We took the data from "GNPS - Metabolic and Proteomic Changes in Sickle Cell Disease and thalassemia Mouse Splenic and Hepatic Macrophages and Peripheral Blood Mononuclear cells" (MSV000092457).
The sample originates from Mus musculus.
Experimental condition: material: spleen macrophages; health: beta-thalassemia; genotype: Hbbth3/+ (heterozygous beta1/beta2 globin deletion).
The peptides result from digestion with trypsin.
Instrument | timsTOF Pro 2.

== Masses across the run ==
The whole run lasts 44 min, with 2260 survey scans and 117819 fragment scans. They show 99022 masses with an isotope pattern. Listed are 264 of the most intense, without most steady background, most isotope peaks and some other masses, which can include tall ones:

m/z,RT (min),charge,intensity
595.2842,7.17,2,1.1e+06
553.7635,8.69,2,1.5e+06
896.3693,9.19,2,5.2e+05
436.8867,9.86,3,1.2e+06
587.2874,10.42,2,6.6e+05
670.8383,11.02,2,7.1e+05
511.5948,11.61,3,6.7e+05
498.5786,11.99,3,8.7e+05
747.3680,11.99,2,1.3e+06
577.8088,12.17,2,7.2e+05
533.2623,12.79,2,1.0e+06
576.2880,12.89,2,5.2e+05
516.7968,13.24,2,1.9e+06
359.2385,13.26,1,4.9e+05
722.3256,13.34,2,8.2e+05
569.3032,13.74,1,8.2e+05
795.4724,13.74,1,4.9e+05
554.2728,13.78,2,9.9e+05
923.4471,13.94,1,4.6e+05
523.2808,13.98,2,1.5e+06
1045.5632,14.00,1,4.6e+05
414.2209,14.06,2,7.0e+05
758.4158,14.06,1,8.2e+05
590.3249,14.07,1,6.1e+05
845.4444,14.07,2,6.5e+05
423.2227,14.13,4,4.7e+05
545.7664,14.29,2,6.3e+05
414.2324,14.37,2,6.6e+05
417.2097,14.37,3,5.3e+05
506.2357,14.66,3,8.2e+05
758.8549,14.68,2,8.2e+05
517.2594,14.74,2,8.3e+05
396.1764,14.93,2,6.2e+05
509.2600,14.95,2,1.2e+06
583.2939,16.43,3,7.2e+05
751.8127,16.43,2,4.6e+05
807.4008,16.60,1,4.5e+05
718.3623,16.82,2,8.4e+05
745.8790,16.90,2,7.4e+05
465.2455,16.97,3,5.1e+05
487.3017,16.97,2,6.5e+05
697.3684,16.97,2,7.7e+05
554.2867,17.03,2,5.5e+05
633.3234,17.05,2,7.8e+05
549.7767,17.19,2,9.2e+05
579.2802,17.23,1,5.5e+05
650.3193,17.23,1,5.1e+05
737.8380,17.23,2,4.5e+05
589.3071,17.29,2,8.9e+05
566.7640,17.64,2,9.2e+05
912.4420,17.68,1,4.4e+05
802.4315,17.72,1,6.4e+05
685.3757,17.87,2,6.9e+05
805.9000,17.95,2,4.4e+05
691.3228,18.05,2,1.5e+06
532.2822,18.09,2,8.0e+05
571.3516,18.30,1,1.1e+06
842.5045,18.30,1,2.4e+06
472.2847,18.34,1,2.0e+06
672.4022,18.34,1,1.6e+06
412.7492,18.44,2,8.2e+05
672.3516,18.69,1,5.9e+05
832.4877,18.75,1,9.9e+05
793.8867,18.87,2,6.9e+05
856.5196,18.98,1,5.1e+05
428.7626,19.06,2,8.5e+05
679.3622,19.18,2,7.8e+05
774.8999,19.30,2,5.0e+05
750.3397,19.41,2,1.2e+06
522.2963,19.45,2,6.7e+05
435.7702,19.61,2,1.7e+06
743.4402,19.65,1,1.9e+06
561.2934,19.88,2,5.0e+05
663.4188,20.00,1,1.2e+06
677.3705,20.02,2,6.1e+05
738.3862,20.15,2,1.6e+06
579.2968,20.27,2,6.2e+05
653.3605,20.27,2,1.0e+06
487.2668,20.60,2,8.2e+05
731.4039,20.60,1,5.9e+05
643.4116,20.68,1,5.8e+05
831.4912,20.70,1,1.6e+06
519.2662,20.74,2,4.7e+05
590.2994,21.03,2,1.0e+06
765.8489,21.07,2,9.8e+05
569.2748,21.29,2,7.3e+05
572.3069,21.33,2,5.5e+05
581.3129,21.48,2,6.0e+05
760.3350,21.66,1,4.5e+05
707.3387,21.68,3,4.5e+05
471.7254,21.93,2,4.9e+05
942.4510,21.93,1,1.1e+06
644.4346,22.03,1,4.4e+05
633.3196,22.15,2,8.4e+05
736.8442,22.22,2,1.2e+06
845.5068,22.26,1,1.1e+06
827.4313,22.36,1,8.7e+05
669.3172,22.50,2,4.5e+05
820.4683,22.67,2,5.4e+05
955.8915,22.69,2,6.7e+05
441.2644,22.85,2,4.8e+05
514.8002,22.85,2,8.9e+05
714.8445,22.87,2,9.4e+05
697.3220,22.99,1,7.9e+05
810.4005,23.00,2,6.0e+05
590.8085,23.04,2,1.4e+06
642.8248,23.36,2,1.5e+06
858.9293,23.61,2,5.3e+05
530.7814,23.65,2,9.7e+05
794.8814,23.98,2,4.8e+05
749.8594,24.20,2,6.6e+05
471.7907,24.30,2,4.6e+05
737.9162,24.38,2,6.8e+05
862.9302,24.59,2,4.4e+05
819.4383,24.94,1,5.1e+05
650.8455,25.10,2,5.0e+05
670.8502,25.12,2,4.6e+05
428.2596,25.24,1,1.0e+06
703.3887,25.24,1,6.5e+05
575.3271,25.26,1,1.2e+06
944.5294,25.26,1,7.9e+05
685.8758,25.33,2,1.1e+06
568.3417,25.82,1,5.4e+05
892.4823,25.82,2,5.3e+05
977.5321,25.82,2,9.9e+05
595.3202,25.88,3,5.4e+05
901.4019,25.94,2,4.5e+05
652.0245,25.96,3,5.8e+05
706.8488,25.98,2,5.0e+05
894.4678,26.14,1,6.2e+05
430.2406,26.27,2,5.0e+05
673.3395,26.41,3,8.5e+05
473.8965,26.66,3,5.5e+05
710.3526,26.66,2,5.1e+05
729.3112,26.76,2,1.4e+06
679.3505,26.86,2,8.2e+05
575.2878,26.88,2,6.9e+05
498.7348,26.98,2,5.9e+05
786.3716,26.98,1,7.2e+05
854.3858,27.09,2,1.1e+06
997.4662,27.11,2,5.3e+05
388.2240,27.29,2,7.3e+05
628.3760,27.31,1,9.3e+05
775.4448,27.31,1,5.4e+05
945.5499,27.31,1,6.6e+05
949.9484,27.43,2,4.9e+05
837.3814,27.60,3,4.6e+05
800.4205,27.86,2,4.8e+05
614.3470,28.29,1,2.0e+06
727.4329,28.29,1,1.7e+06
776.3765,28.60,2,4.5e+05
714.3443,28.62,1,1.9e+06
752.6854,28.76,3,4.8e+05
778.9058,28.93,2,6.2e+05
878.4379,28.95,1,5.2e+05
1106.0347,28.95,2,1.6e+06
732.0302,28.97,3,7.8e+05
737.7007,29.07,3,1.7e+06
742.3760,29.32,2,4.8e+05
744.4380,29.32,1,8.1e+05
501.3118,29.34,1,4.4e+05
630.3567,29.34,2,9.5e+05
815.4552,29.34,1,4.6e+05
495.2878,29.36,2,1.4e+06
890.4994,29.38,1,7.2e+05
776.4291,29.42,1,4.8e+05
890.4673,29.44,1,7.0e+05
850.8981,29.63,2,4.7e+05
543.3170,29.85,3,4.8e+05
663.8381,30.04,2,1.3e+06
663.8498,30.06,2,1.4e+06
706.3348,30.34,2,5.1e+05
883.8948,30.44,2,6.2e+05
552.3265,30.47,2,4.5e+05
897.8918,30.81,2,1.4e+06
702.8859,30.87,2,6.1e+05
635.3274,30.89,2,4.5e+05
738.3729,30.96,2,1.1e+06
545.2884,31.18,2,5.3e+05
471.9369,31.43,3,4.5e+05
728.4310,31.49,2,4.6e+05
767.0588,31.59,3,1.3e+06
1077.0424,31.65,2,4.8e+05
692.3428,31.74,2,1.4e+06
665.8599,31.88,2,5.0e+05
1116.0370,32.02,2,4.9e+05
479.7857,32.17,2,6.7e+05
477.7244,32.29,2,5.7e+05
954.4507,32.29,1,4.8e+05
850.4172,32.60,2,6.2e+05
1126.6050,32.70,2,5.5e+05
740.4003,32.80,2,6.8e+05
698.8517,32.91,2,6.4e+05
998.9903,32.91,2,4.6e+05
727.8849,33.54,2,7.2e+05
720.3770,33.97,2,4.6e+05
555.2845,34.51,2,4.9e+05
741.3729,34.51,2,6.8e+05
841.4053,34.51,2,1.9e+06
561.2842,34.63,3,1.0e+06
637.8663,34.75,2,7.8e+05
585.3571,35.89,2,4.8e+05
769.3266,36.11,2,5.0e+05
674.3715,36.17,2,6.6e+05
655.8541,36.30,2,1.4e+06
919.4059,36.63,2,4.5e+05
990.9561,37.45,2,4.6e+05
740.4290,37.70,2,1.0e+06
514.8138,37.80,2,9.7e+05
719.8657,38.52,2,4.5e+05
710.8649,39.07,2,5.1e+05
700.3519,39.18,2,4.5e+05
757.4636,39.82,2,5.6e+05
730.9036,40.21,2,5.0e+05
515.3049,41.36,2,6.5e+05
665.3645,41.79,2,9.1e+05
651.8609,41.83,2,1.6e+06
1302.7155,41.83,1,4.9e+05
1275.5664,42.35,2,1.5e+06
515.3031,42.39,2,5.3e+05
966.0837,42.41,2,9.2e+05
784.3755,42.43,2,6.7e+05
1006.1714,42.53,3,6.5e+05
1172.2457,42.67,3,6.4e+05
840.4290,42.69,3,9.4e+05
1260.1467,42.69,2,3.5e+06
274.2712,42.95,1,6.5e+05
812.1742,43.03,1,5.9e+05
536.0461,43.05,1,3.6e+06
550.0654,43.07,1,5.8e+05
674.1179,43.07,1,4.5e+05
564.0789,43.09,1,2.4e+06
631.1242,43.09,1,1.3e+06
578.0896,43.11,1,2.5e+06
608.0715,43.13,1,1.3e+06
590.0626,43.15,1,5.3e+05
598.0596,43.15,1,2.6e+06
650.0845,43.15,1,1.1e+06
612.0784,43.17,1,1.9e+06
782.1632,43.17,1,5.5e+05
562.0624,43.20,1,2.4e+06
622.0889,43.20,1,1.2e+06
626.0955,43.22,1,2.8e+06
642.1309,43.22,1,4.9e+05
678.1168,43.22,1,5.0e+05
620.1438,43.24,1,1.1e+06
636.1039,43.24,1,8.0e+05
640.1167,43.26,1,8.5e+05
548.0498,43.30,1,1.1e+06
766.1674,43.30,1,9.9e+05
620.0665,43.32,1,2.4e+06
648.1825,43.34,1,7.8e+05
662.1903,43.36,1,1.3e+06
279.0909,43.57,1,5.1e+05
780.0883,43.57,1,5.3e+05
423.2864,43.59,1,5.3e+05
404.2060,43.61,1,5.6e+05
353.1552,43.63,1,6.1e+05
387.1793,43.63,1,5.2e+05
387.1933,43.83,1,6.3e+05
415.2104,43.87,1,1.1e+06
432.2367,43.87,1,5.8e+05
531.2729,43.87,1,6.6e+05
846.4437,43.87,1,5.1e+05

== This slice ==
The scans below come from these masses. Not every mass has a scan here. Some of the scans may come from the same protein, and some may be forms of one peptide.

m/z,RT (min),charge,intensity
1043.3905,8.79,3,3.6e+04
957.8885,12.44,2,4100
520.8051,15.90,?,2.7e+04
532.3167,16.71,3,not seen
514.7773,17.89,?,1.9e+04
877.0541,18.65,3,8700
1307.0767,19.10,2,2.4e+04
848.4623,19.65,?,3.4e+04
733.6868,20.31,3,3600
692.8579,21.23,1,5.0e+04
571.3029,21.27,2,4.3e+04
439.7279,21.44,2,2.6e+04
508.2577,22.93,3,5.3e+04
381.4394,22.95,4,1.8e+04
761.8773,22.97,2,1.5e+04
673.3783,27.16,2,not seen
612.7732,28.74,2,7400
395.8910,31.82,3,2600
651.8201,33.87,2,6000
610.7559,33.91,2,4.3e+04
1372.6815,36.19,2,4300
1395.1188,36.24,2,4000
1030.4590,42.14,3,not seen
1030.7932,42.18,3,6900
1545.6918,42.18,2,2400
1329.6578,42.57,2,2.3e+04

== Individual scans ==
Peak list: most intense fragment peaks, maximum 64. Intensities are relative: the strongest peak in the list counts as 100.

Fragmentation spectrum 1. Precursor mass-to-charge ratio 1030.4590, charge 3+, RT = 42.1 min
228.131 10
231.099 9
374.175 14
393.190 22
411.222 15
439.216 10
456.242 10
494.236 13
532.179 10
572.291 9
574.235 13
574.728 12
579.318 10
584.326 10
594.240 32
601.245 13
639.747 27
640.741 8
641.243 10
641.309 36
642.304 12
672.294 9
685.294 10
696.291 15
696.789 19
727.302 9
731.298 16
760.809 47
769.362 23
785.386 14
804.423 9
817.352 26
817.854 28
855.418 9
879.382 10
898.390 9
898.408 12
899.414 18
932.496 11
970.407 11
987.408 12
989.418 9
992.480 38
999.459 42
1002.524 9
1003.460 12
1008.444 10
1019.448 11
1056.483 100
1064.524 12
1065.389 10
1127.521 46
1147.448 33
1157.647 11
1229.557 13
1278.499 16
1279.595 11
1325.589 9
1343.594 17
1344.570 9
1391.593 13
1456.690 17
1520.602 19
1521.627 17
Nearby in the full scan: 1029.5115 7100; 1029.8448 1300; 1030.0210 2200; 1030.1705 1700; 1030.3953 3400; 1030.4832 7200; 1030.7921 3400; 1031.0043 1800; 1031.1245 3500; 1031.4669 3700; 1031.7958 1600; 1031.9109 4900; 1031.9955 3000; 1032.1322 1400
Explained peaks:
m/z 393.19: y3 +AM[+15.9949]R
m/z 494.24: y4 +T
m/z 641.31: y5 +F
m/z 769.36: y6 +Q
m/z 898.41: y7 +E
m/z 999.46: y8 +T
m/z 1056.48: y9 +G
m/z 1127.52: y10 +A
m/z 1343.59: y12 +DT
m/z 672.29: y12^2
m/z 1456.69: y13 +L
m/z 785.39: y14^2 +I
m/z 228.13: b2 +QV
m/z 456.24: b4 +EV
m/z 731.30: b6 +DC[+57.0215]
m/z 987.41: b8 +QQ
m/z 1147.45: b9 +C[+57.0215]
m/z 1278.50: b10 +M
m/z 1391.59: b11 +L
m/z 1520.60: b12 +E
m/z 992.48: y9-CH4SO
m/z 1279.60: y12-CH4SO
m/z 1325.59: y12-H2O
m/z 439.22: b4-NH3
m/z 970.41: b8-NH3
m/z 231.10: internal TE
m/z 374.18: internal MLE
m/z 532.18: internal DC[+57.0215]QQ
Potential peptides:
#1 QVEVDC[+57.0215]QQC[+57.0215]MLEILDTAGTEQFTAM[+15.9949]R - confident, 99%

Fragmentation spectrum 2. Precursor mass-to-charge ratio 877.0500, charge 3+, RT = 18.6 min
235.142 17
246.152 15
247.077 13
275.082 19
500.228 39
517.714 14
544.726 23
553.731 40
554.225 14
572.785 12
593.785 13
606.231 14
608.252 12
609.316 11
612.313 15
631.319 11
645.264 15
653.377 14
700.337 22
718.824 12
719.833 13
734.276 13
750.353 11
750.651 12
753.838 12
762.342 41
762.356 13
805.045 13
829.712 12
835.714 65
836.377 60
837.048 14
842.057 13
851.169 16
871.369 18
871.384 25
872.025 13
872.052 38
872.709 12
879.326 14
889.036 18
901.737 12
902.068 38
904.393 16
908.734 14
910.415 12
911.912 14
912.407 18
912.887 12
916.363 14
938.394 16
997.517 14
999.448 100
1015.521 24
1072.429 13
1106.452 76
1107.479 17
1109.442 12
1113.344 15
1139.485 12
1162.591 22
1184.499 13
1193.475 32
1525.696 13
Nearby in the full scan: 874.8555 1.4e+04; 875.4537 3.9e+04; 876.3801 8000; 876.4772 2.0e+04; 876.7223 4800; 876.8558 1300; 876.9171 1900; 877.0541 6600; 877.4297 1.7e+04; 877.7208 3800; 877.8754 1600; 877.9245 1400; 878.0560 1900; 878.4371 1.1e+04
Explained peaks:
m/z 246.15: y2 +AR
m/z 631.32: y5 +EQQ
m/z 1106.45: y9
m/z 553.73: y9^2
m/z 1193.48: y10 +S
m/z 734.28: y12^2 +C[+57.0215]N
m/z 1015.52: b10
m/z 1162.59: b11 +F
m/z 718.82: b13^2 +C[+57.0215]N
m/z 762.36: b14^2 +S
m/z 544.73: y9-H2O^2
m/z 645.26: y11-H2O^2
m/z 997.52: b10-H2O
m/z 572.79: b11-H2O^2
m/z 753.84: b14-NH3^2
m/z 235.14: a2
m/z 871.37: p-NH3^3
Potential peptides:
#1 YVVISHTAGSFC[+57.0215]NSP[+15.9949]DSC[+57.0215]EQQAR - possible, 40%

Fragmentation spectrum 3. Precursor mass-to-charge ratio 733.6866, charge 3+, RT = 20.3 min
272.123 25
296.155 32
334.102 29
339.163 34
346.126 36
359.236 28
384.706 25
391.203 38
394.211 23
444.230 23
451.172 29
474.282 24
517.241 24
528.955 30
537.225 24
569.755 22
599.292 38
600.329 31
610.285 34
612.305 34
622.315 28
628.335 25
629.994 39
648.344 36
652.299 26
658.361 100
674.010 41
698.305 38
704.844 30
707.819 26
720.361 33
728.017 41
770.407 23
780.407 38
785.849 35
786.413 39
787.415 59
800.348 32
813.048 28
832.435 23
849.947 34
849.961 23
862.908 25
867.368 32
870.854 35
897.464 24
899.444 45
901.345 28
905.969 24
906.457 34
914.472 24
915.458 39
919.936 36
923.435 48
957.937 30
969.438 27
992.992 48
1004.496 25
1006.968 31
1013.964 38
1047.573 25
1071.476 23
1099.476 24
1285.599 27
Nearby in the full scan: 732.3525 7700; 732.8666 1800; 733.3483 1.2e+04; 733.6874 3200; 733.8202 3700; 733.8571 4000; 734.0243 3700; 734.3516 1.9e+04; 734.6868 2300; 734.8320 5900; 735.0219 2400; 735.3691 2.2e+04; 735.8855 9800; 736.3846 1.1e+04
Explained peaks:
m/z 359.24: y3 +LAR
m/z 658.36: y6 +GQN
m/z 786.41: y7 +Q
m/z 915.46: y8 +E
m/z 600.33: y11^2 +VGK
m/z 849.95: y15^2
m/z 914.47: y16^2 +E
m/z 901.35: b7
m/z 451.17: b7^2
m/z 1099.48: b9 +VV
m/z 897.46: y8-H2O
m/z 905.97: y16-NH3^2
m/z 569.76: b10-H2O^2
m/z 698.31: b12-H2O^2
m/z 1071.48: a9
m/z 728.02: p-NH3^3
Potential peptides:
#1 C[+39.9949]DLEDERVVGKEQGQNLAR - likely, 70%

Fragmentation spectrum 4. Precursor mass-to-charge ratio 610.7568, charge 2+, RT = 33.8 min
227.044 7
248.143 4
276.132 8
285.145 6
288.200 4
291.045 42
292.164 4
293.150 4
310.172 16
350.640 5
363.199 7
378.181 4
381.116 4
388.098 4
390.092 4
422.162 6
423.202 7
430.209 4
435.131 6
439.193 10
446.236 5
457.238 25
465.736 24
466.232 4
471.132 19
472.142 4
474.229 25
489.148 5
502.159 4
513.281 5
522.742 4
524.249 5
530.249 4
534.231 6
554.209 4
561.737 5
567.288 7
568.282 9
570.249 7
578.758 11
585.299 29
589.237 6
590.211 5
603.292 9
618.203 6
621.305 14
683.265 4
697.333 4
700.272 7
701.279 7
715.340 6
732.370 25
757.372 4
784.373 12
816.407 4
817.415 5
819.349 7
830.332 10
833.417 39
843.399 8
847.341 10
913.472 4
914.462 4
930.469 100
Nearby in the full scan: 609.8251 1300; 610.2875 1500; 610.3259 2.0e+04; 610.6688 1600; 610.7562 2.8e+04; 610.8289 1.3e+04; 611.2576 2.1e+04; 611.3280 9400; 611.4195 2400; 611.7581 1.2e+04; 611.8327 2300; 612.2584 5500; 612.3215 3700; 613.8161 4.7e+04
Explained peaks:
m/z 310.17: y2 +YK
m/z 457.24: y3 +F
m/z 585.30: y4 +Q
m/z 293.15: y4^2
m/z 732.37: y5 +F
m/z 833.42: y6 +T
m/z 930.47: y7 +P
m/z 465.74: y7^2
m/z 291.05: b2 +C[+39.9949]M[+15.9949]
m/z 388.10: b3 +P
m/z 489.15: b4 +T
m/z 292.16: y2-H2O
m/z 567.29: y4-H2O
m/z 568.28: y4-NH3
m/z 715.34: y5-NH3
m/z 816.41: y6-NH3
m/z 530.25: y8-H2O^2
m/z 471.13: b4-H2O
m/z 618.20: b5-H2O
m/z 700.27: b6-CH4SO
m/z 847.34: b7-CH4SO
m/z 578.76: p-CH4SO^2
m/z 276.13: internal FQ
m/z 423.20: internal FQF
m/z 439.19: internal QFY
m/z 474.23: internal PTFQ
m/z 524.25: internal TFQF
Potential peptides:
#1 C[+39.9949]M[+15.9949]PTFQFYK - probable, 90%

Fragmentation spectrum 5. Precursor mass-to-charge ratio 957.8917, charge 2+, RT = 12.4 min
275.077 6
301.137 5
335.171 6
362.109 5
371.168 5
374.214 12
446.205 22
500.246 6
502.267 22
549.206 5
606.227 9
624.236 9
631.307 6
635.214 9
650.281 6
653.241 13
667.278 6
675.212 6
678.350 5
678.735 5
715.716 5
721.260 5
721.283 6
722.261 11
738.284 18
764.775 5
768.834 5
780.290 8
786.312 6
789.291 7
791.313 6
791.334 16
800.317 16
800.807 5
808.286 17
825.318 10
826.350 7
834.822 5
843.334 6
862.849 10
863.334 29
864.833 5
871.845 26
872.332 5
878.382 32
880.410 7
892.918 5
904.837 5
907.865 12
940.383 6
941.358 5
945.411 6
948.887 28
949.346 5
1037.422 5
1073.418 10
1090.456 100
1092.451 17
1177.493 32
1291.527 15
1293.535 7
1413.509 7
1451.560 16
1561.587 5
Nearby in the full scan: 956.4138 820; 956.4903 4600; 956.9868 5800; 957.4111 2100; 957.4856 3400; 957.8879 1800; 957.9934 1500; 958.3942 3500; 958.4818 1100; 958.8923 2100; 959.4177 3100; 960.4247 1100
Explained peaks:
m/z 374.21: y3 +QAR
m/z 502.27: y4 +Q
m/z 631.31: y5 +E
m/z 791.33: y6 +C[+57.0215]
m/z 878.38: y7 +S
m/z 1090.46: y9 +PD
m/z 1177.49: y10 +S
m/z 1291.53: y11 +N
m/z 1451.56: y12 +C[+57.0215]
m/z 843.33: y14^2 +SF
m/z 871.85: y15^2 +G
m/z 624.24: b6
m/z 738.28: b7 +N
m/z 825.32: b8 +S
m/z 1413.51: b13
m/z 1073.42: y9-NH3
m/z 791.31: y13-NH3^2
m/z 834.82: y14-NH3^2
m/z 862.85: y15-H2O^2
m/z 863.33: y15-NH3^2
m/z 446.21: b5-H2O
m/z 606.23: b6-H2O
m/z 721.26: b7-NH3
m/z 808.29: b8-NH3
m/z 948.89: p-H2O^2
m/z 362.11: internal C[+57.0215]NS
Potential peptides:
#1 TAGSFC[+57.0215]NSPDSC[+57.0215]EQQAR - confident, 99%

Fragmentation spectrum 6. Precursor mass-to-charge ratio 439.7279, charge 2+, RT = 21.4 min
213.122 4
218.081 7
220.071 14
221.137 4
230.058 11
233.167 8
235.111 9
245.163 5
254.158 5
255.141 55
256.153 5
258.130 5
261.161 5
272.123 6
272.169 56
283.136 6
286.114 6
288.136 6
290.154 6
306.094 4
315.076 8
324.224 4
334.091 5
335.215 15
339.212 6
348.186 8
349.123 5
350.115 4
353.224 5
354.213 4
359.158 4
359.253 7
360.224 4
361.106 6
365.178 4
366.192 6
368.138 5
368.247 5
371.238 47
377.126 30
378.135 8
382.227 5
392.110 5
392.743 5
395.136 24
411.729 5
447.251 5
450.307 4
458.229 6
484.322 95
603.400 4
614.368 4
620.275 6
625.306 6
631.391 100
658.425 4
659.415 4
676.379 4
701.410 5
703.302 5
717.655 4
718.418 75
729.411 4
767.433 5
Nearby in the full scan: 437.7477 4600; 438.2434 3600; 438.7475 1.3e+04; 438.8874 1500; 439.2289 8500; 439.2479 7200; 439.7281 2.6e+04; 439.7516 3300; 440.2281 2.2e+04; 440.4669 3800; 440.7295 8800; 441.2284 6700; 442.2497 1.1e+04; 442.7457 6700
Explained peaks:
m/z 272.17: y2 +PR
m/z 371.24: y3 +V
m/z 484.32: y4 +I
m/z 631.39: y5 +F
m/z 718.42: y6 +S
m/z 395.14: b3 +C[+57.0215]SF
m/z 254.16: y2-H2O
m/z 255.14: y2-NH3
m/z 354.21: y3-NH3
m/z 614.37: y5-NH3
m/z 230.06: b2-H2O
m/z 377.13: b3-H2O
m/z 220.07: a2
m/z 360.22: internal FIV
Potential peptides:
#1 C[+57.0215]SFIVPR - confident, 99%

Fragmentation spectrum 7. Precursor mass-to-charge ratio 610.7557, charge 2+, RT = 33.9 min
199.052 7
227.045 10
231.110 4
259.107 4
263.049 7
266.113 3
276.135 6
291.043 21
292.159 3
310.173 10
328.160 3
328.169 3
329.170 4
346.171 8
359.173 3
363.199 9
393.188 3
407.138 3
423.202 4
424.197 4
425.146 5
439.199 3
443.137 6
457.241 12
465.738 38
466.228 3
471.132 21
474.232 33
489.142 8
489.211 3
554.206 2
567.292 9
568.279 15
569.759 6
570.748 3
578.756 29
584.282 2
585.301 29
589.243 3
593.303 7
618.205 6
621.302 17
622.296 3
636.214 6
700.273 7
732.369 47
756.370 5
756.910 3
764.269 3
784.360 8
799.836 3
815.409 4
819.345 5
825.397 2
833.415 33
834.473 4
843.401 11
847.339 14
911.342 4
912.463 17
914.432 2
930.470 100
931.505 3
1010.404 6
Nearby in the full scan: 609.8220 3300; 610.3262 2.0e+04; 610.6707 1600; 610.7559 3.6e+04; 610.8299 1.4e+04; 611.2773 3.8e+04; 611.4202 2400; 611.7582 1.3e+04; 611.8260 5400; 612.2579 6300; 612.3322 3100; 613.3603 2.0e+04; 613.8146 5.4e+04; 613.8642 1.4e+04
Same precursor as scan 4 and at about the same time. Recurring here: that scan's b4, y2, y3, y4, y5, y6, y7 and y7^2.
Explained peaks:
m/z 310.17: y2 +YK
m/z 457.24: y3 +F
m/z 585.30: y4 +Q
m/z 732.37: y5 +F
m/z 833.42: y6 +T
m/z 930.47: y7 +P
m/z 465.74: y7^2
m/z 291.04: b2 +C[+39.9949]M[+15.9949]
m/z 489.14: b4 +PT
m/z 636.21: b5 +F
m/z 764.27: b6 +Q
m/z 911.34: b7 +F
m/z 567.29: y4-H2O
m/z 568.28: y4-NH3
m/z 815.41: y6-H2O
m/z 912.46: y7-H2O
m/z 425.15: b4-CH4SO
m/z 471.13: b4-H2O
m/z 618.21: b5-H2O
m/z 700.27: b6-CH4SO
m/z 847.34: b7-CH4SO
m/z 1010.40: b8-CH4SO
m/z 263.05: a2
m/z 578.76: p-CH4SO^2
m/z 276.14: internal FQ
m/z 423.20: internal FQF
m/z 439.20: internal QFY
m/z 474.23: internal PTFQ
m/z 621.30: internal PTFQF
m/z 784.36: internal PTFQFY
Potential peptides:
#1 C[+39.9949]M[+15.9949]PTFQFYK - probable, 90%

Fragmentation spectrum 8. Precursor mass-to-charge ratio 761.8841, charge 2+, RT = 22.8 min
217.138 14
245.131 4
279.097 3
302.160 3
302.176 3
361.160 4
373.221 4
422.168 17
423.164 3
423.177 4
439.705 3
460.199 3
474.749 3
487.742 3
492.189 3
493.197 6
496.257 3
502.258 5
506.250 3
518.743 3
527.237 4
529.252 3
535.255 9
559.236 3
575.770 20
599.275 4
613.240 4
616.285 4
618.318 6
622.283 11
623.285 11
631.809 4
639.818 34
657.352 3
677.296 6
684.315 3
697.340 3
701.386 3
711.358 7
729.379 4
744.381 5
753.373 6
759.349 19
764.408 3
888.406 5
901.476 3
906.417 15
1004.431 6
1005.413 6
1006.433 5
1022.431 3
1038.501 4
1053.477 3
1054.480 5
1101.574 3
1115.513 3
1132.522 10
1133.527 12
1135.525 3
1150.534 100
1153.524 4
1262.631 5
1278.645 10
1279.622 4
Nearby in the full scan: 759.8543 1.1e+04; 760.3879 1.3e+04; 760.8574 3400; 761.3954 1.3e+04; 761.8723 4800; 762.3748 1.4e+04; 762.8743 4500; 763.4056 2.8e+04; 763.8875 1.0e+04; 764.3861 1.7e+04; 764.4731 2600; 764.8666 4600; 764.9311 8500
Explained peaks:
m/z 422.17: y3 +C[+57.0215]DK
m/z 535.26: y4 +L
m/z 622.28: y5 +S
m/z 759.35: y6 +H
m/z 906.42: y7 +F
m/z 1053.48: y8 +F
m/z 527.24: y8^2
m/z 1150.53: y9 +P
m/z 575.77: y9^2
m/z 1278.65: y10 +K
m/z 639.82: y10^2
m/z 245.13: b2 +MI
m/z 373.22: b3 +K
m/z 764.41: b6 +PFF
m/z 901.48: b7 +H
m/z 1101.57: b9 +SL
m/z 888.41: y7-H2O
m/z 1132.52: y9-H2O
m/z 1133.53: y9-NH3
m/z 217.14: a2
m/z 753.37: p-NH3^2
m/z 529.25: internal PFFH
m/z 616.29: internal PFFHS
Potential peptides:
#1 MIKPFFHSLC[+57.0215]DK - confident, 99%

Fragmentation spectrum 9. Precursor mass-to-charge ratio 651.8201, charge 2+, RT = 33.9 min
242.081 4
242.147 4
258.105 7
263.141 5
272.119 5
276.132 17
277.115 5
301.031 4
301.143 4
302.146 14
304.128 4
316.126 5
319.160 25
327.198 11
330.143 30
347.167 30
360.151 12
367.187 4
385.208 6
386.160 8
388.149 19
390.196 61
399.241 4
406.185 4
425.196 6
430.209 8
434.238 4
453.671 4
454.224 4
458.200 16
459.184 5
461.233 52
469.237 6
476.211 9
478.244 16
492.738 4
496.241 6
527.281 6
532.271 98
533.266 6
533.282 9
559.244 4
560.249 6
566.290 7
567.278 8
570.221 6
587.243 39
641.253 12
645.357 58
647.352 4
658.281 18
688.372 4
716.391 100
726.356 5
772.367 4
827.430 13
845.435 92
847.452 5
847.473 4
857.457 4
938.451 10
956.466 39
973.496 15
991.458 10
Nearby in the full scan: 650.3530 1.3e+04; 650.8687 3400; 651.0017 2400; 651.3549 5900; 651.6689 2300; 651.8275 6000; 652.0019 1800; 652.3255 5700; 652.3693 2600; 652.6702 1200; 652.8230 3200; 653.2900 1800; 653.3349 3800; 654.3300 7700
Explained peaks:
m/z 319.16: y3 +GDK
m/z 390.20: y4 +A
m/z 461.23: y5 +A
m/z 532.27: y6 +A
m/z 645.36: y7 +L
m/z 716.39: y8 +A
m/z 845.44: y9 +E
m/z 973.50: y10 +Q
m/z 330.14: b3 +[-18.0106]-EAF
m/z 458.20: b4 +Q
m/z 587.24: b5 +E
m/z 658.28: b6 +A
m/z 827.43: y9-H2O
m/z 956.47: y10-NH3
m/z 478.24: y10-H2O^2
m/z 570.22: b5-NH3
m/z 641.25: b6-NH3
m/z 302.15: a3
m/z 430.21: a4
m/z 276.13: internal FQ
m/z 347.17: internal AFQ
m/z 385.21: internal EALA
m/z 476.21: internal AFQE
Potential peptides:
#1 [-18.0106]-EAFQEALAAAGDK - likely, 75%

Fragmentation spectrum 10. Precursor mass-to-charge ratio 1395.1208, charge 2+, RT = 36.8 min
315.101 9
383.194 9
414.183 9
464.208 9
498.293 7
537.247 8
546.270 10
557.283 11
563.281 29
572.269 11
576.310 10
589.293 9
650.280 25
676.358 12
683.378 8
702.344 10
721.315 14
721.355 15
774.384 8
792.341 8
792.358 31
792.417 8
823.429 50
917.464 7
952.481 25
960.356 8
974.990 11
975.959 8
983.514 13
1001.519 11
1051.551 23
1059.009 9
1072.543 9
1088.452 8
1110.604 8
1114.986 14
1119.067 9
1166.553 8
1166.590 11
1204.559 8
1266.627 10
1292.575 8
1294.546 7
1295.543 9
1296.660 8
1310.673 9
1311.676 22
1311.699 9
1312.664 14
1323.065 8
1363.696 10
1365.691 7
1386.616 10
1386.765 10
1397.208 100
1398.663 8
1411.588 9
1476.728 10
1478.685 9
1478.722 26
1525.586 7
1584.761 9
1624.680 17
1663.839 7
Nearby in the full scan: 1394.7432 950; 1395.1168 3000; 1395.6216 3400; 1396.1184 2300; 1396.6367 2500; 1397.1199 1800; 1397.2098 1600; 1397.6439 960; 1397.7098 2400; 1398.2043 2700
Explained peaks:
m/z 650.28: y5
m/z 721.32: y6 +A
m/z 792.36: y7 +A
m/z 1294.55: y11
m/z 464.21: b4
m/z 563.28: b5 +V
m/z 823.43: b7 +FL
m/z 952.48: b8 +E
m/z 1051.55: b9 +V
m/z 1166.59: b10 +D
m/z 1204.56: y21-NH3^2
m/z 1478.69: b13-NH3
m/z 1386.62: p-NH3^2
m/z 1295.54: y11+i
Potential peptides:
#1 YSNVVFLEVDVDDC[+57.0215]QDVAADC[+57.0215]EVK - probable, 90%

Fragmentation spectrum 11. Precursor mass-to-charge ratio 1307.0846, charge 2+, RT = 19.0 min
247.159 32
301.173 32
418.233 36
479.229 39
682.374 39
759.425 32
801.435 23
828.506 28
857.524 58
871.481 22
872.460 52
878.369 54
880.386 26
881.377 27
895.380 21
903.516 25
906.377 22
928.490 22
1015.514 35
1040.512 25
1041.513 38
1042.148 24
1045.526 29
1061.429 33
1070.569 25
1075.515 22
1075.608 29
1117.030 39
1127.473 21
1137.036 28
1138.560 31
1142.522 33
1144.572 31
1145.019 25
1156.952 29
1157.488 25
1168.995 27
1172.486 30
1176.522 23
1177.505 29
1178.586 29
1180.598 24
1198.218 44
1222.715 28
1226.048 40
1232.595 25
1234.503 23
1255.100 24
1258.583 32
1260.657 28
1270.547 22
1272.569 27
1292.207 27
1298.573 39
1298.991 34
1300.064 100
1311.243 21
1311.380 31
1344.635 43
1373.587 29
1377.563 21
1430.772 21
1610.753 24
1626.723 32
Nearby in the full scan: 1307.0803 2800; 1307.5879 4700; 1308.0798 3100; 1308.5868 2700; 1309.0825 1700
Explained peaks:
m/z 878.37: y7
m/z 1177.51: y10 +SPD
m/z 871.48: b8
m/z 928.49: b9 +G
m/z 1015.51: b10 +S
m/z 1061.43: y19-NH3^2
m/z 1144.57: b11-H2O
m/z 1298.57: p-NH3^2
Potential peptides:
#1 YVVISHTAGSFC[+57.0215]NSPDSC[+57.0215]EQQAR - possible, 60%

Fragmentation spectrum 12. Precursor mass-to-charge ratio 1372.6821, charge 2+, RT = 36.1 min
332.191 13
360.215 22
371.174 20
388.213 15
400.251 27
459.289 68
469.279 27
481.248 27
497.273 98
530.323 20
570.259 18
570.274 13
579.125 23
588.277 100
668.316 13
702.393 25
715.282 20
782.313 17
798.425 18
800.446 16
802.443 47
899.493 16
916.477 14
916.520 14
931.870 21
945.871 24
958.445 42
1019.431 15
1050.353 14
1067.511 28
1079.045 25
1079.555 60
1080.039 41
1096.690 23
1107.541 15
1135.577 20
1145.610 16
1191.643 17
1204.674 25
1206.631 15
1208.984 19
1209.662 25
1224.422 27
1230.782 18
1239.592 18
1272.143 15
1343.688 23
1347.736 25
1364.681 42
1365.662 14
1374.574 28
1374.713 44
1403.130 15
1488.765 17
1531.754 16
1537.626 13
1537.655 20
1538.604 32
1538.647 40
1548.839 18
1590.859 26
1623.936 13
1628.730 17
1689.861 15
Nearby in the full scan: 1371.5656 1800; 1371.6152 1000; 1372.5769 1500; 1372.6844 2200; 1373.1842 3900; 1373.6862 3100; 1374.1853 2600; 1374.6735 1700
Explained peaks:
m/z 459.29: y4
m/z 530.32: y5 +A
m/z 802.44: y8 +TGN
m/z 1145.61: y11 +TEI
m/z 1689.86: y16
m/z 1079.05: y20^2
m/z 1135.58: y21^2 +L
m/z 1272.14: y23^2 +LC[+57.0215]
m/z 588.28: b5
m/z 798.43: b7 +PI
m/z 958.45: b8 +C[+57.0215]
m/z 570.27: b5-H2O
m/z 668.32: b6-NH3
m/z 1239.59: b11-H2O
m/z 371.17: internal C[+57.0215]LP
m/z 1079.56: y20^2+i
Potential peptides:
#1 SNLC[+57.0215]LPIC[+57.0215]PTTLDNTEITGNAVNVK - probable, 90%

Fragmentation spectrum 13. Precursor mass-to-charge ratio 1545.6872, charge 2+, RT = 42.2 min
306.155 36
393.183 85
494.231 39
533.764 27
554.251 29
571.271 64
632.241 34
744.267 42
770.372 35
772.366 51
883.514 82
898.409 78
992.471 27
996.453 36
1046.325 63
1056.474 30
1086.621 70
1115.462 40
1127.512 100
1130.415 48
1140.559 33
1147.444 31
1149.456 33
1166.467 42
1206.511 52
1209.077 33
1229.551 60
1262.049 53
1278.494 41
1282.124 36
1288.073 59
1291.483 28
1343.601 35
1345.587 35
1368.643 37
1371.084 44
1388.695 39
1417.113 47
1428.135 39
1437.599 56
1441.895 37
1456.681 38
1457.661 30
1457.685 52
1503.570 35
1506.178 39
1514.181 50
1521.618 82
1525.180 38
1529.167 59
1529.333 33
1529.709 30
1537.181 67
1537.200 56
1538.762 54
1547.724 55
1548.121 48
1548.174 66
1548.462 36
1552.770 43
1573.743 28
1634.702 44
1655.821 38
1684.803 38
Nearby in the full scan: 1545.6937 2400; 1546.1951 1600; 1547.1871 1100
Explained peaks:
m/z 494.23: y4
m/z 898.41: y7 +EQF
m/z 1056.47: y9 +GT
m/z 1127.51: y10 +A
m/z 1343.60: y12 +DT
m/z 1456.68: y13 +L
m/z 571.27: b5
m/z 1147.44: b9
m/z 1278.49: b10 +M
m/z 992.47: y9-CH4SO
m/z 554.25: b5-NH3
m/z 1130.42: b9-NH3
m/z 1503.57: b12-NH3
m/z 1457.69: y13+i
Potential peptides:
#1 QVEVDC[+57.0215]QQC[+57.0215]MLEILDTAGTEQFTAM[+15.9949]R as its M+1 isotope - probable, 90%

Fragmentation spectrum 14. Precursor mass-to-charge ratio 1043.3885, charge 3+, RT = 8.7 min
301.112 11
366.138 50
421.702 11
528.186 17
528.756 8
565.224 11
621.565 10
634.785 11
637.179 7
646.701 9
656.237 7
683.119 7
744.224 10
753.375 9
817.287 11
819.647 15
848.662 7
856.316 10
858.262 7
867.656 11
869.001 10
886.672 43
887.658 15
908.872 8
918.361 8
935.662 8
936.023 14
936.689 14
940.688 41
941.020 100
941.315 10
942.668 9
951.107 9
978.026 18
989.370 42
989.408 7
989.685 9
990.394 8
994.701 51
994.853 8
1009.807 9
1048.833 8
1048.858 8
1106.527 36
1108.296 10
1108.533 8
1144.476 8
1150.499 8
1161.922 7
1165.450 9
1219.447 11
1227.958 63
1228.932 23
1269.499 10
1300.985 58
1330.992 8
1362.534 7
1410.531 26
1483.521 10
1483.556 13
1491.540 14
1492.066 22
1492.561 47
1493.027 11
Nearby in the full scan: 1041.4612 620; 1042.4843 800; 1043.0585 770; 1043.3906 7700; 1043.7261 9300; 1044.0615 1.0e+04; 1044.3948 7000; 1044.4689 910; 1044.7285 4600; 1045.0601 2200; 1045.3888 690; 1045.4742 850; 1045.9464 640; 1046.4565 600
Explained peaks: no ion series assigned
Potential peptides: none found

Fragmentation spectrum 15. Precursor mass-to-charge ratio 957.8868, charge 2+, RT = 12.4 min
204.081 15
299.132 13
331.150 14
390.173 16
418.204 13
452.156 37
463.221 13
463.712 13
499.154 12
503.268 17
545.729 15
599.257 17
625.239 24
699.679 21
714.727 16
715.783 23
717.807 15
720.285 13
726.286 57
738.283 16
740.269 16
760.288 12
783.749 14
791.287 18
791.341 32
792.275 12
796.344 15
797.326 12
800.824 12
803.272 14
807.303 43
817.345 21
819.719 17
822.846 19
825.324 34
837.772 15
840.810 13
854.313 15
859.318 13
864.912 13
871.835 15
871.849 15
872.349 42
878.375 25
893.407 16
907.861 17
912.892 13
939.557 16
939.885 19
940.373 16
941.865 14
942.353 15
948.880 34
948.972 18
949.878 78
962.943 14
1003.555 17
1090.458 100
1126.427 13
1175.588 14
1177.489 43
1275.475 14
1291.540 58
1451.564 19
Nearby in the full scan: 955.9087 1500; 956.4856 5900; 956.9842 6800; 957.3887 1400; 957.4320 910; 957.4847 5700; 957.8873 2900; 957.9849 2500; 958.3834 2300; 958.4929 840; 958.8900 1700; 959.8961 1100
The same precursor as scan 5 and at about the same time. The peaks in common include that scan's b8, y6, y7, y9, y10, y11, y12 and y15^2.
Explained peaks:
m/z 791.34: y6
m/z 878.38: y7 +S
m/z 1090.46: y9 +PD
m/z 545.73: y9^2
m/z 1177.49: y10 +S
m/z 1291.54: y11 +N
m/z 1451.56: y12 +C[+57.0215]
m/z 726.29: y12^2
m/z 871.85: y15^2 +GSF
m/z 738.28: b7
m/z 825.32: b8 +S
m/z 299.13: b4-H2O
m/z 720.29: b7-H2O
m/z 807.30: b8-H2O
m/z 797.33: a8
m/z 948.88: p-H2O^2
Potential peptides:
#1 TAGSFC[+57.0215]NSPDSC[+57.0215]EQQAR - probable, 90%

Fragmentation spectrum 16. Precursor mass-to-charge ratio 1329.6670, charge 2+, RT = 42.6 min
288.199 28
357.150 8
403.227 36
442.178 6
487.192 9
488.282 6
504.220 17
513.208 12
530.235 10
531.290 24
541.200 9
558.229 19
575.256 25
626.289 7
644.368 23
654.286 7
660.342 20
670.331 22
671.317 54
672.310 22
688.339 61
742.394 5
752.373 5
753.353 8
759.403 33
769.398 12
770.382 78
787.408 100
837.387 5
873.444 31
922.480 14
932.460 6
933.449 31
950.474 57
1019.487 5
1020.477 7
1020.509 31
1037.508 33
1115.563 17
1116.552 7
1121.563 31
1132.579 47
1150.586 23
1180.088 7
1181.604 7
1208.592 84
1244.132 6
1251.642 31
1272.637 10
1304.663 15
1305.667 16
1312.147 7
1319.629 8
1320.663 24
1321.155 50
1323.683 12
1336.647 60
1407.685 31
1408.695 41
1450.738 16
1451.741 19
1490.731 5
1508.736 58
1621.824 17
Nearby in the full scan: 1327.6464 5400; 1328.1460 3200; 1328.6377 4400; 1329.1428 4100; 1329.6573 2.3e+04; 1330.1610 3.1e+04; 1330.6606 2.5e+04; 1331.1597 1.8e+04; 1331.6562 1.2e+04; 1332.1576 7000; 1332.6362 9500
Explained peaks:
m/z 288.20: y2 +LR
m/z 403.23: y3 +D
m/z 531.29: y4 +Q
m/z 644.37: y5 +L
m/z 759.40: y6 +D
m/z 873.44: y7 +N
m/z 1020.51: y8 +F
m/z 1121.56: y9 +T
m/z 1208.59: y10 +S
m/z 1336.65: y11 +Q
m/z 1407.69: y12 +A
m/z 1508.74: y13 +T
m/z 1621.82: y14 +I
m/z 1180.09: y21^2
m/z 1244.13: y22^2 +Q
m/z 1272.64: y23^2 +G
m/z 357.15: b4
m/z 504.22: b5 +F
m/z 575.26: b6 +A
m/z 688.34: b7 +L
m/z 787.41: b8 +V
m/z 950.47: b9 +Y
m/z 1037.51: b10 +S
m/z 1150.59: b11 +I
m/z 1251.64: b12 +T
m/z 1450.74: b14 +AQ
m/z 1319.63: y11-NH3
m/z 1490.73: y13-H2O
m/z 487.19: b5-NH3
m/z 558.23: b6-NH3
m/z 670.33: b7-H2O
m/z 671.32: b7-NH3
m/z 769.40: b8-H2O
m/z 770.38: b8-NH3
m/z 932.46: b9-H2O
m/z 933.45: b9-NH3
m/z 1019.49: b10-H2O
m/z 1020.48: b10-NH3
m/z 1132.58: b11-H2O
m/z 1304.66: b13-H2O
m/z 1305.67: b13-NH3
m/z 660.34: a7
m/z 922.48: a9
m/z 1320.66: p-H2O^2
m/z 1321.16: p-NH3^2
m/z 1408.70: y12+i
m/z 1451.74: b14+i
Potential peptides:
#1 NGQGFALVYSITAQSTFNDLQDLR - confident, 99%

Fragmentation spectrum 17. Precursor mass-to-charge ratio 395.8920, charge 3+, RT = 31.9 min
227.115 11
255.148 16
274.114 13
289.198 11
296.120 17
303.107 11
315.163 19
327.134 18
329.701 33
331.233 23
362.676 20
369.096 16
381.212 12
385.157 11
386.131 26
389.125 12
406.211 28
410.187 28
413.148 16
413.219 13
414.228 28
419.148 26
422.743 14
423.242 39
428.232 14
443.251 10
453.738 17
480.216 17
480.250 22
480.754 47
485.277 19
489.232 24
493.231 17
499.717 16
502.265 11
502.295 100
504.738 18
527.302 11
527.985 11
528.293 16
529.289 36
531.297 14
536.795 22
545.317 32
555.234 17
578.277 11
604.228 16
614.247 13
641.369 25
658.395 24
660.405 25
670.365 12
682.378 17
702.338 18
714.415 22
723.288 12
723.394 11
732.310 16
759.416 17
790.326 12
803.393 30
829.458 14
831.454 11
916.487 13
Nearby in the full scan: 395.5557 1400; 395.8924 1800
Explained peaks:
m/z 545.32: y4
m/z 658.40: y5 +L
m/z 329.70: y5^2
m/z 422.74: y6^2 +W
m/z 480.25: y7^2 +D
m/z 536.80: y8^2 +L
m/z 641.37: b5
m/z 428.23: y3-H2O
m/z 527.30: y4-H2O
m/z 528.29: y4-NH3
m/z 414.23: y6-NH3^2
Potential peptides:
#1 LLDWLVDRR - confident, 99%

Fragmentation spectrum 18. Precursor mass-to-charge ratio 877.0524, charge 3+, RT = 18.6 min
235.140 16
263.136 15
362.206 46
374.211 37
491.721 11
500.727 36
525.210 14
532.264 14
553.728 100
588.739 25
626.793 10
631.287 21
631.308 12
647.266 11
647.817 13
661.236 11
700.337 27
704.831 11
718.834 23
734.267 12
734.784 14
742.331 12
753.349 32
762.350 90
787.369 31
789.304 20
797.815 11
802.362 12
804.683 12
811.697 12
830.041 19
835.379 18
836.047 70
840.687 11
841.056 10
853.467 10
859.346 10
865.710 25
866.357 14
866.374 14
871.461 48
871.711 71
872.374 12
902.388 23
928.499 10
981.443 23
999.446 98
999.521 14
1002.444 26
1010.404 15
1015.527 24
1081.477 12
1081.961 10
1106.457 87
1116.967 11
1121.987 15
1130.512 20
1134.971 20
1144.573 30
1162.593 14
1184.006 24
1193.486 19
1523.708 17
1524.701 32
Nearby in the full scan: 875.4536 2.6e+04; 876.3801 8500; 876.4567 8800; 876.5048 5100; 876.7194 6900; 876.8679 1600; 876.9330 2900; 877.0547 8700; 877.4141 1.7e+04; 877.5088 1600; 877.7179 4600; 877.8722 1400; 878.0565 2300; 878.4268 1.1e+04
Explained peaks:
m/z 374.21: y3 +QAR
m/z 631.31: y5 +EQ
m/z 1106.46: y9
m/z 553.73: y9^2
m/z 1193.49: y10 +S
m/z 1184.01: y21^2
m/z 263.14: b2 +YV
m/z 362.21: b3 +V
m/z 871.46: b8
m/z 928.50: b9 +G
m/z 1015.53: b10 +S
m/z 1162.59: b11 +F
m/z 718.83: b13^2 +C[+57.0215]N
m/z 1523.71: b14 +S
m/z 762.35: b14^2
m/z 588.74: y10-NH3^2
m/z 853.47: b8-H2O
m/z 1144.57: b11-H2O
m/z 753.35: b14-H2O^2
m/z 235.14: a2
Potential peptides:
#1 YVVISHTAGSFC[+57.0215]NSP[+15.9949]DSC[+57.0215]EQQAR - possible, 40%

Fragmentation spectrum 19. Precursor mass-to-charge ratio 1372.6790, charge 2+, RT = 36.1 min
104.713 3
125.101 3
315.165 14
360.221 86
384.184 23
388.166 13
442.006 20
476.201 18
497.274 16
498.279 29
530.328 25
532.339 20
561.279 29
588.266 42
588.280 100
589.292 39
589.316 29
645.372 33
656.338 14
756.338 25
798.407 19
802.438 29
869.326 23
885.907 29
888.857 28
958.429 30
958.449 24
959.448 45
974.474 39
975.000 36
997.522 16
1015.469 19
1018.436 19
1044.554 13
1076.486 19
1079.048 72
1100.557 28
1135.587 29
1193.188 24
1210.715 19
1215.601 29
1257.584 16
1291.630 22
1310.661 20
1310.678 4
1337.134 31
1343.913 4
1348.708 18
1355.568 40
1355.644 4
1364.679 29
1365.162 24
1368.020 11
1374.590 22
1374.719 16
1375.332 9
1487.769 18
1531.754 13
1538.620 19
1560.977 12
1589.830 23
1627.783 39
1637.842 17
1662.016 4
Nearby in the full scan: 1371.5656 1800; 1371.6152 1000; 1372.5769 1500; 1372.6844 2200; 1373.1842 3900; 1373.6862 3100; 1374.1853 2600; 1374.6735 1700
The same precursor as scan 12 and at about the same time. Shared peaks include that scan's b5, b7, b8, y5, y8, y20^2 and y21^2.
Explained peaks:
m/z 360.22: y3 +NVK
m/z 530.33: y5 +AV
m/z 802.44: y8 +TGN
m/z 1044.55: y10 +EI
m/z 1487.77: y14
m/z 1079.05: y20^2
m/z 1135.59: y21^2 +L
m/z 1215.60: y22^2 +C[+57.0215]
m/z 315.17: b3 +SNL
m/z 588.28: b5 +C[+57.0215]L
m/z 798.41: b7 +PI
m/z 958.45: b8 +C[+57.0215]
m/z 1257.58: b11 +PTT
m/z 388.17: internal NLC[+57.0215]
Potential peptides:
#1 SNLC[+57.0215]LPIC[+57.0215]PTTLDNTEITGNAVNVK - probable, 90%

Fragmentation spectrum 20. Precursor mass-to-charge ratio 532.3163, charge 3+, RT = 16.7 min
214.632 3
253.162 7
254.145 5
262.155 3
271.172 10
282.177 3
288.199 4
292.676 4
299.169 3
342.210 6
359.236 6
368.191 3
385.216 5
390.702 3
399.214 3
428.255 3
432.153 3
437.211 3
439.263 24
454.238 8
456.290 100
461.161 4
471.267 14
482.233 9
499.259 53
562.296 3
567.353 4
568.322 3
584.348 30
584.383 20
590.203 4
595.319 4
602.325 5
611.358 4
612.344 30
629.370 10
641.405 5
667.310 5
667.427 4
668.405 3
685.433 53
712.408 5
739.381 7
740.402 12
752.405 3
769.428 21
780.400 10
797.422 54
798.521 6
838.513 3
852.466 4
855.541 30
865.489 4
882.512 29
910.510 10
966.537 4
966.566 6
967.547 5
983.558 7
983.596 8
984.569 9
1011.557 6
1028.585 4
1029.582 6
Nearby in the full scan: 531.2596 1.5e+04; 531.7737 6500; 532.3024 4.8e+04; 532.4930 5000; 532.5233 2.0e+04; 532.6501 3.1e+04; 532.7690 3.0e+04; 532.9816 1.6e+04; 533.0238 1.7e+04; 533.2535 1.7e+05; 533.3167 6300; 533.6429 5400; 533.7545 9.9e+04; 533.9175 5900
Explained peaks:
m/z 685.43: y6
m/z 798.52: y7 +L
m/z 855.54: y8 +G
m/z 439.26: b4
m/z 740.40: b7 +MVA
m/z 797.42: b8 +G
m/z 910.51: b9 +L
m/z 667.43: y6-H2O
m/z 668.41: y6-NH3
m/z 838.51: y8-NH3
Potential peptides:
#1 IPLDMVAGLNTPLIK - likely, 75%
#2 IPLDMVAGLTNPLIK - unlikely, 15%

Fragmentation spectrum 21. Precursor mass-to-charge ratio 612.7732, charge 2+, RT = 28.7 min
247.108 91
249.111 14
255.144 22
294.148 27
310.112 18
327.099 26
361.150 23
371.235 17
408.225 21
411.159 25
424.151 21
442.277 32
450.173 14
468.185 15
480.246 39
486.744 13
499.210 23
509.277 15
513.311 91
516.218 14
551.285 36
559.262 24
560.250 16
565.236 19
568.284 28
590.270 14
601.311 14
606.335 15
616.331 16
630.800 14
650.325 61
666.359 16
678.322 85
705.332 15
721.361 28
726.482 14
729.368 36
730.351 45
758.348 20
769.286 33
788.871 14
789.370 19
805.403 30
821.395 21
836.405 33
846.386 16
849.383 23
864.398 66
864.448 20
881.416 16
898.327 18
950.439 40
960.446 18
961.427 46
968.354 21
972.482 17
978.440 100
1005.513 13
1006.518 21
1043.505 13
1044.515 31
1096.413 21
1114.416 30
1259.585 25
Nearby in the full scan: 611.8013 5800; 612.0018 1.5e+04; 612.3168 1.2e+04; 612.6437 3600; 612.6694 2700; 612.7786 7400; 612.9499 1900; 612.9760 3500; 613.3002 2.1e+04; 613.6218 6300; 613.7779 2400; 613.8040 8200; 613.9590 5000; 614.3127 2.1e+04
Explained peaks:
m/z 247.11: y2 +PM
m/z 361.15: y3 +N
m/z 310.11: b3 +GDH
m/z 411.16: b4 +T
m/z 468.19: b5 +G
m/z 565.24: b6 +P
m/z 678.32: b7 +I
m/z 864.40: b8 +W
m/z 978.44: b9 +N
m/z 450.17: b5-H2O
m/z 846.39: b8-H2O
m/z 960.45: b9-H2O
m/z 961.43: b9-NH3
m/z 650.33: a7
m/z 836.41: a8
Potential peptides:
#1 GDHTGPIWNPM - confident, 99%

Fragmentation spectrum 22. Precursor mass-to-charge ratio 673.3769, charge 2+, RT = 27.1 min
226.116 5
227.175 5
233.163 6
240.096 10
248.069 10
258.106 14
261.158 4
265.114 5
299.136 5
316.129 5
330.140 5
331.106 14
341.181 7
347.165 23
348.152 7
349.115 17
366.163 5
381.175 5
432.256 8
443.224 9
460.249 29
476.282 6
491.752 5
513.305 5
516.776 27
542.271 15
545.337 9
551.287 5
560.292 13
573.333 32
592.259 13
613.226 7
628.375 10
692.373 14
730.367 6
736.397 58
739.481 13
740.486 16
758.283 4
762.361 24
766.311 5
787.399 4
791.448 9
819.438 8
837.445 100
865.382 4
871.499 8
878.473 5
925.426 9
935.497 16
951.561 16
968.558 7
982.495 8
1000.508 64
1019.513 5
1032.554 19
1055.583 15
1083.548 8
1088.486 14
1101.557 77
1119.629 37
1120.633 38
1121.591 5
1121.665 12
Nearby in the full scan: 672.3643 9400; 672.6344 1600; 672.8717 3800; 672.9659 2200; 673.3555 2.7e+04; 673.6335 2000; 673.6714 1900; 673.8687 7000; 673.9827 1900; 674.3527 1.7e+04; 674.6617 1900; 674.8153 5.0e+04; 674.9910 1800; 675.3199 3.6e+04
Explained peaks:
m/z 432.26: y4
m/z 545.34: y5 +L
m/z 692.37: y6 +M[+15.9949]
m/z 791.45: y7 +V
m/z 878.47: y8 +S
m/z 935.50: y9 +G
m/z 1032.55: y10 +P
m/z 516.78: y10^2
m/z 560.29: y11^2 +S
m/z 227.18: b2 +LL
m/z 628.38: y6-CH4SO
m/z 871.50: y9-CH4SO
m/z 1055.58: y11-CH4SO
m/z 1101.56: y11-H2O
m/z 551.29: y11-H2O^2
m/z 341.18: internal PGSV
Potential peptides:
#1 LLSPGSVM[+15.9949]LVSAR - confident, 99%

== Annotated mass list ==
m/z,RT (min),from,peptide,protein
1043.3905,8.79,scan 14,unknown,-
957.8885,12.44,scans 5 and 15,TAGSFC[+57.0215]NSPDSC[+57.0215]EQQAR,Pglyrp1
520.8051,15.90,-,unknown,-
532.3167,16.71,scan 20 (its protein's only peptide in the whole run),IPLDMVAGLNTPLIK (uncertain),"Bpifb1, if the peptide is right (rests on one peptide)"
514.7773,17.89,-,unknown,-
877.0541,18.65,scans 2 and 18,YVVISHTAGSFC[+57.0215]NSP[+15.9949]DSC[+57.0215]EQQAR (only a guess),"Pglyrp1, if the peptide is right"
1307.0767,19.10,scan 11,YVVISHTAGSFC[+57.0215]NSPDSC[+57.0215]EQQAR (uncertain),"Pglyrp1, if the peptide is right"
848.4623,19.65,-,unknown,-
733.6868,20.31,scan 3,C[+39.9949]DLEDERVVGKEQGQNLAR (uncertain),"Rap1a (or a close relative), if the peptide is right"
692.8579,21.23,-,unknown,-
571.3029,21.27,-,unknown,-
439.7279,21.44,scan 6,C[+57.0215]SFIVPR,Pglyrp1
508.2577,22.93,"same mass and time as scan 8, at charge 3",MIKPFFHSLC[+57.0215]DK,Txn
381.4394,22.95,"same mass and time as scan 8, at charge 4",MIKPFFHSLC[+57.0215]DK,Txn
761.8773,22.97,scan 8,MIKPFFHSLC[+57.0215]DK,Txn
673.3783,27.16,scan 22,LLSPGSVM[+15.9949]LVSAR,Spr
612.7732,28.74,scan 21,GDHTGPIWNPM,Pglyrp1
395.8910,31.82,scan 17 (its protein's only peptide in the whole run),LLDWLVDRR,Cdk5rap3 (rests on one peptide)
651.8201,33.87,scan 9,[-18.0106]-EAFQEALAAAGDK (uncertain),"Txn, if the peptide is right"
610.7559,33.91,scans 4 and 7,C[+39.9949]M[+15.9949]PTFQFYK,Txn
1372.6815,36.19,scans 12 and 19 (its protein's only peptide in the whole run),SNLC[+57.0215]LPIC[+57.0215]PTTLDNTEITGNAVNVK,Ly6g (rests on one peptide)
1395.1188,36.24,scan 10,YSNVVFLEVDVDDC[+57.0215]QDVAADC[+57.0215]EVK,Txn
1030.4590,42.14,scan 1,QVEVDC[+57.0215]QQC[+57.0215]MLEILDTAGTEQFTAM[+15.9949]R,Rap1a
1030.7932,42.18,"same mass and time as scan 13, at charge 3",QVEVDC[+57.0215]QQC[+57.0215]MLEILDTAGTEQFTAM[+15.9949]R as its M+1 isotope,Rap1a
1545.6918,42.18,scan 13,QVEVDC[+57.0215]QQC[+57.0215]MLEILDTAGTEQFTAM[+15.9949]R as its M+1 isotope,Rap1a
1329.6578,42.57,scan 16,NGQGFALVYSITAQSTFNDLQDLR,Rap1a (or a close relative)

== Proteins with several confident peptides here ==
- Scans 1, 13 and 16: 2 peptides of Ras-related protein Rap-1A (Rap1a, P62835). These scans cover residues 43-68 and 74-97 of its 184 residues. 1 of the peptides could also come from a close relative. Scan 3 may belong here too.
- Scans 4, 7, 8 and 10: 3 peptides of Thioredoxin (Txn, P10639). These scans cover residues 37-81 of its 105 residues. Scan 9 may belong here too.
- Scans 5, 6, 15 and 21: 3 peptides of Peptidoglycan recognition protein 1 (Pglyrp1, O88593). These scans cover residues 17-23, 49-65 and 102-112 of its 182 residues. Scans 2, 11 and 18 may belong here too.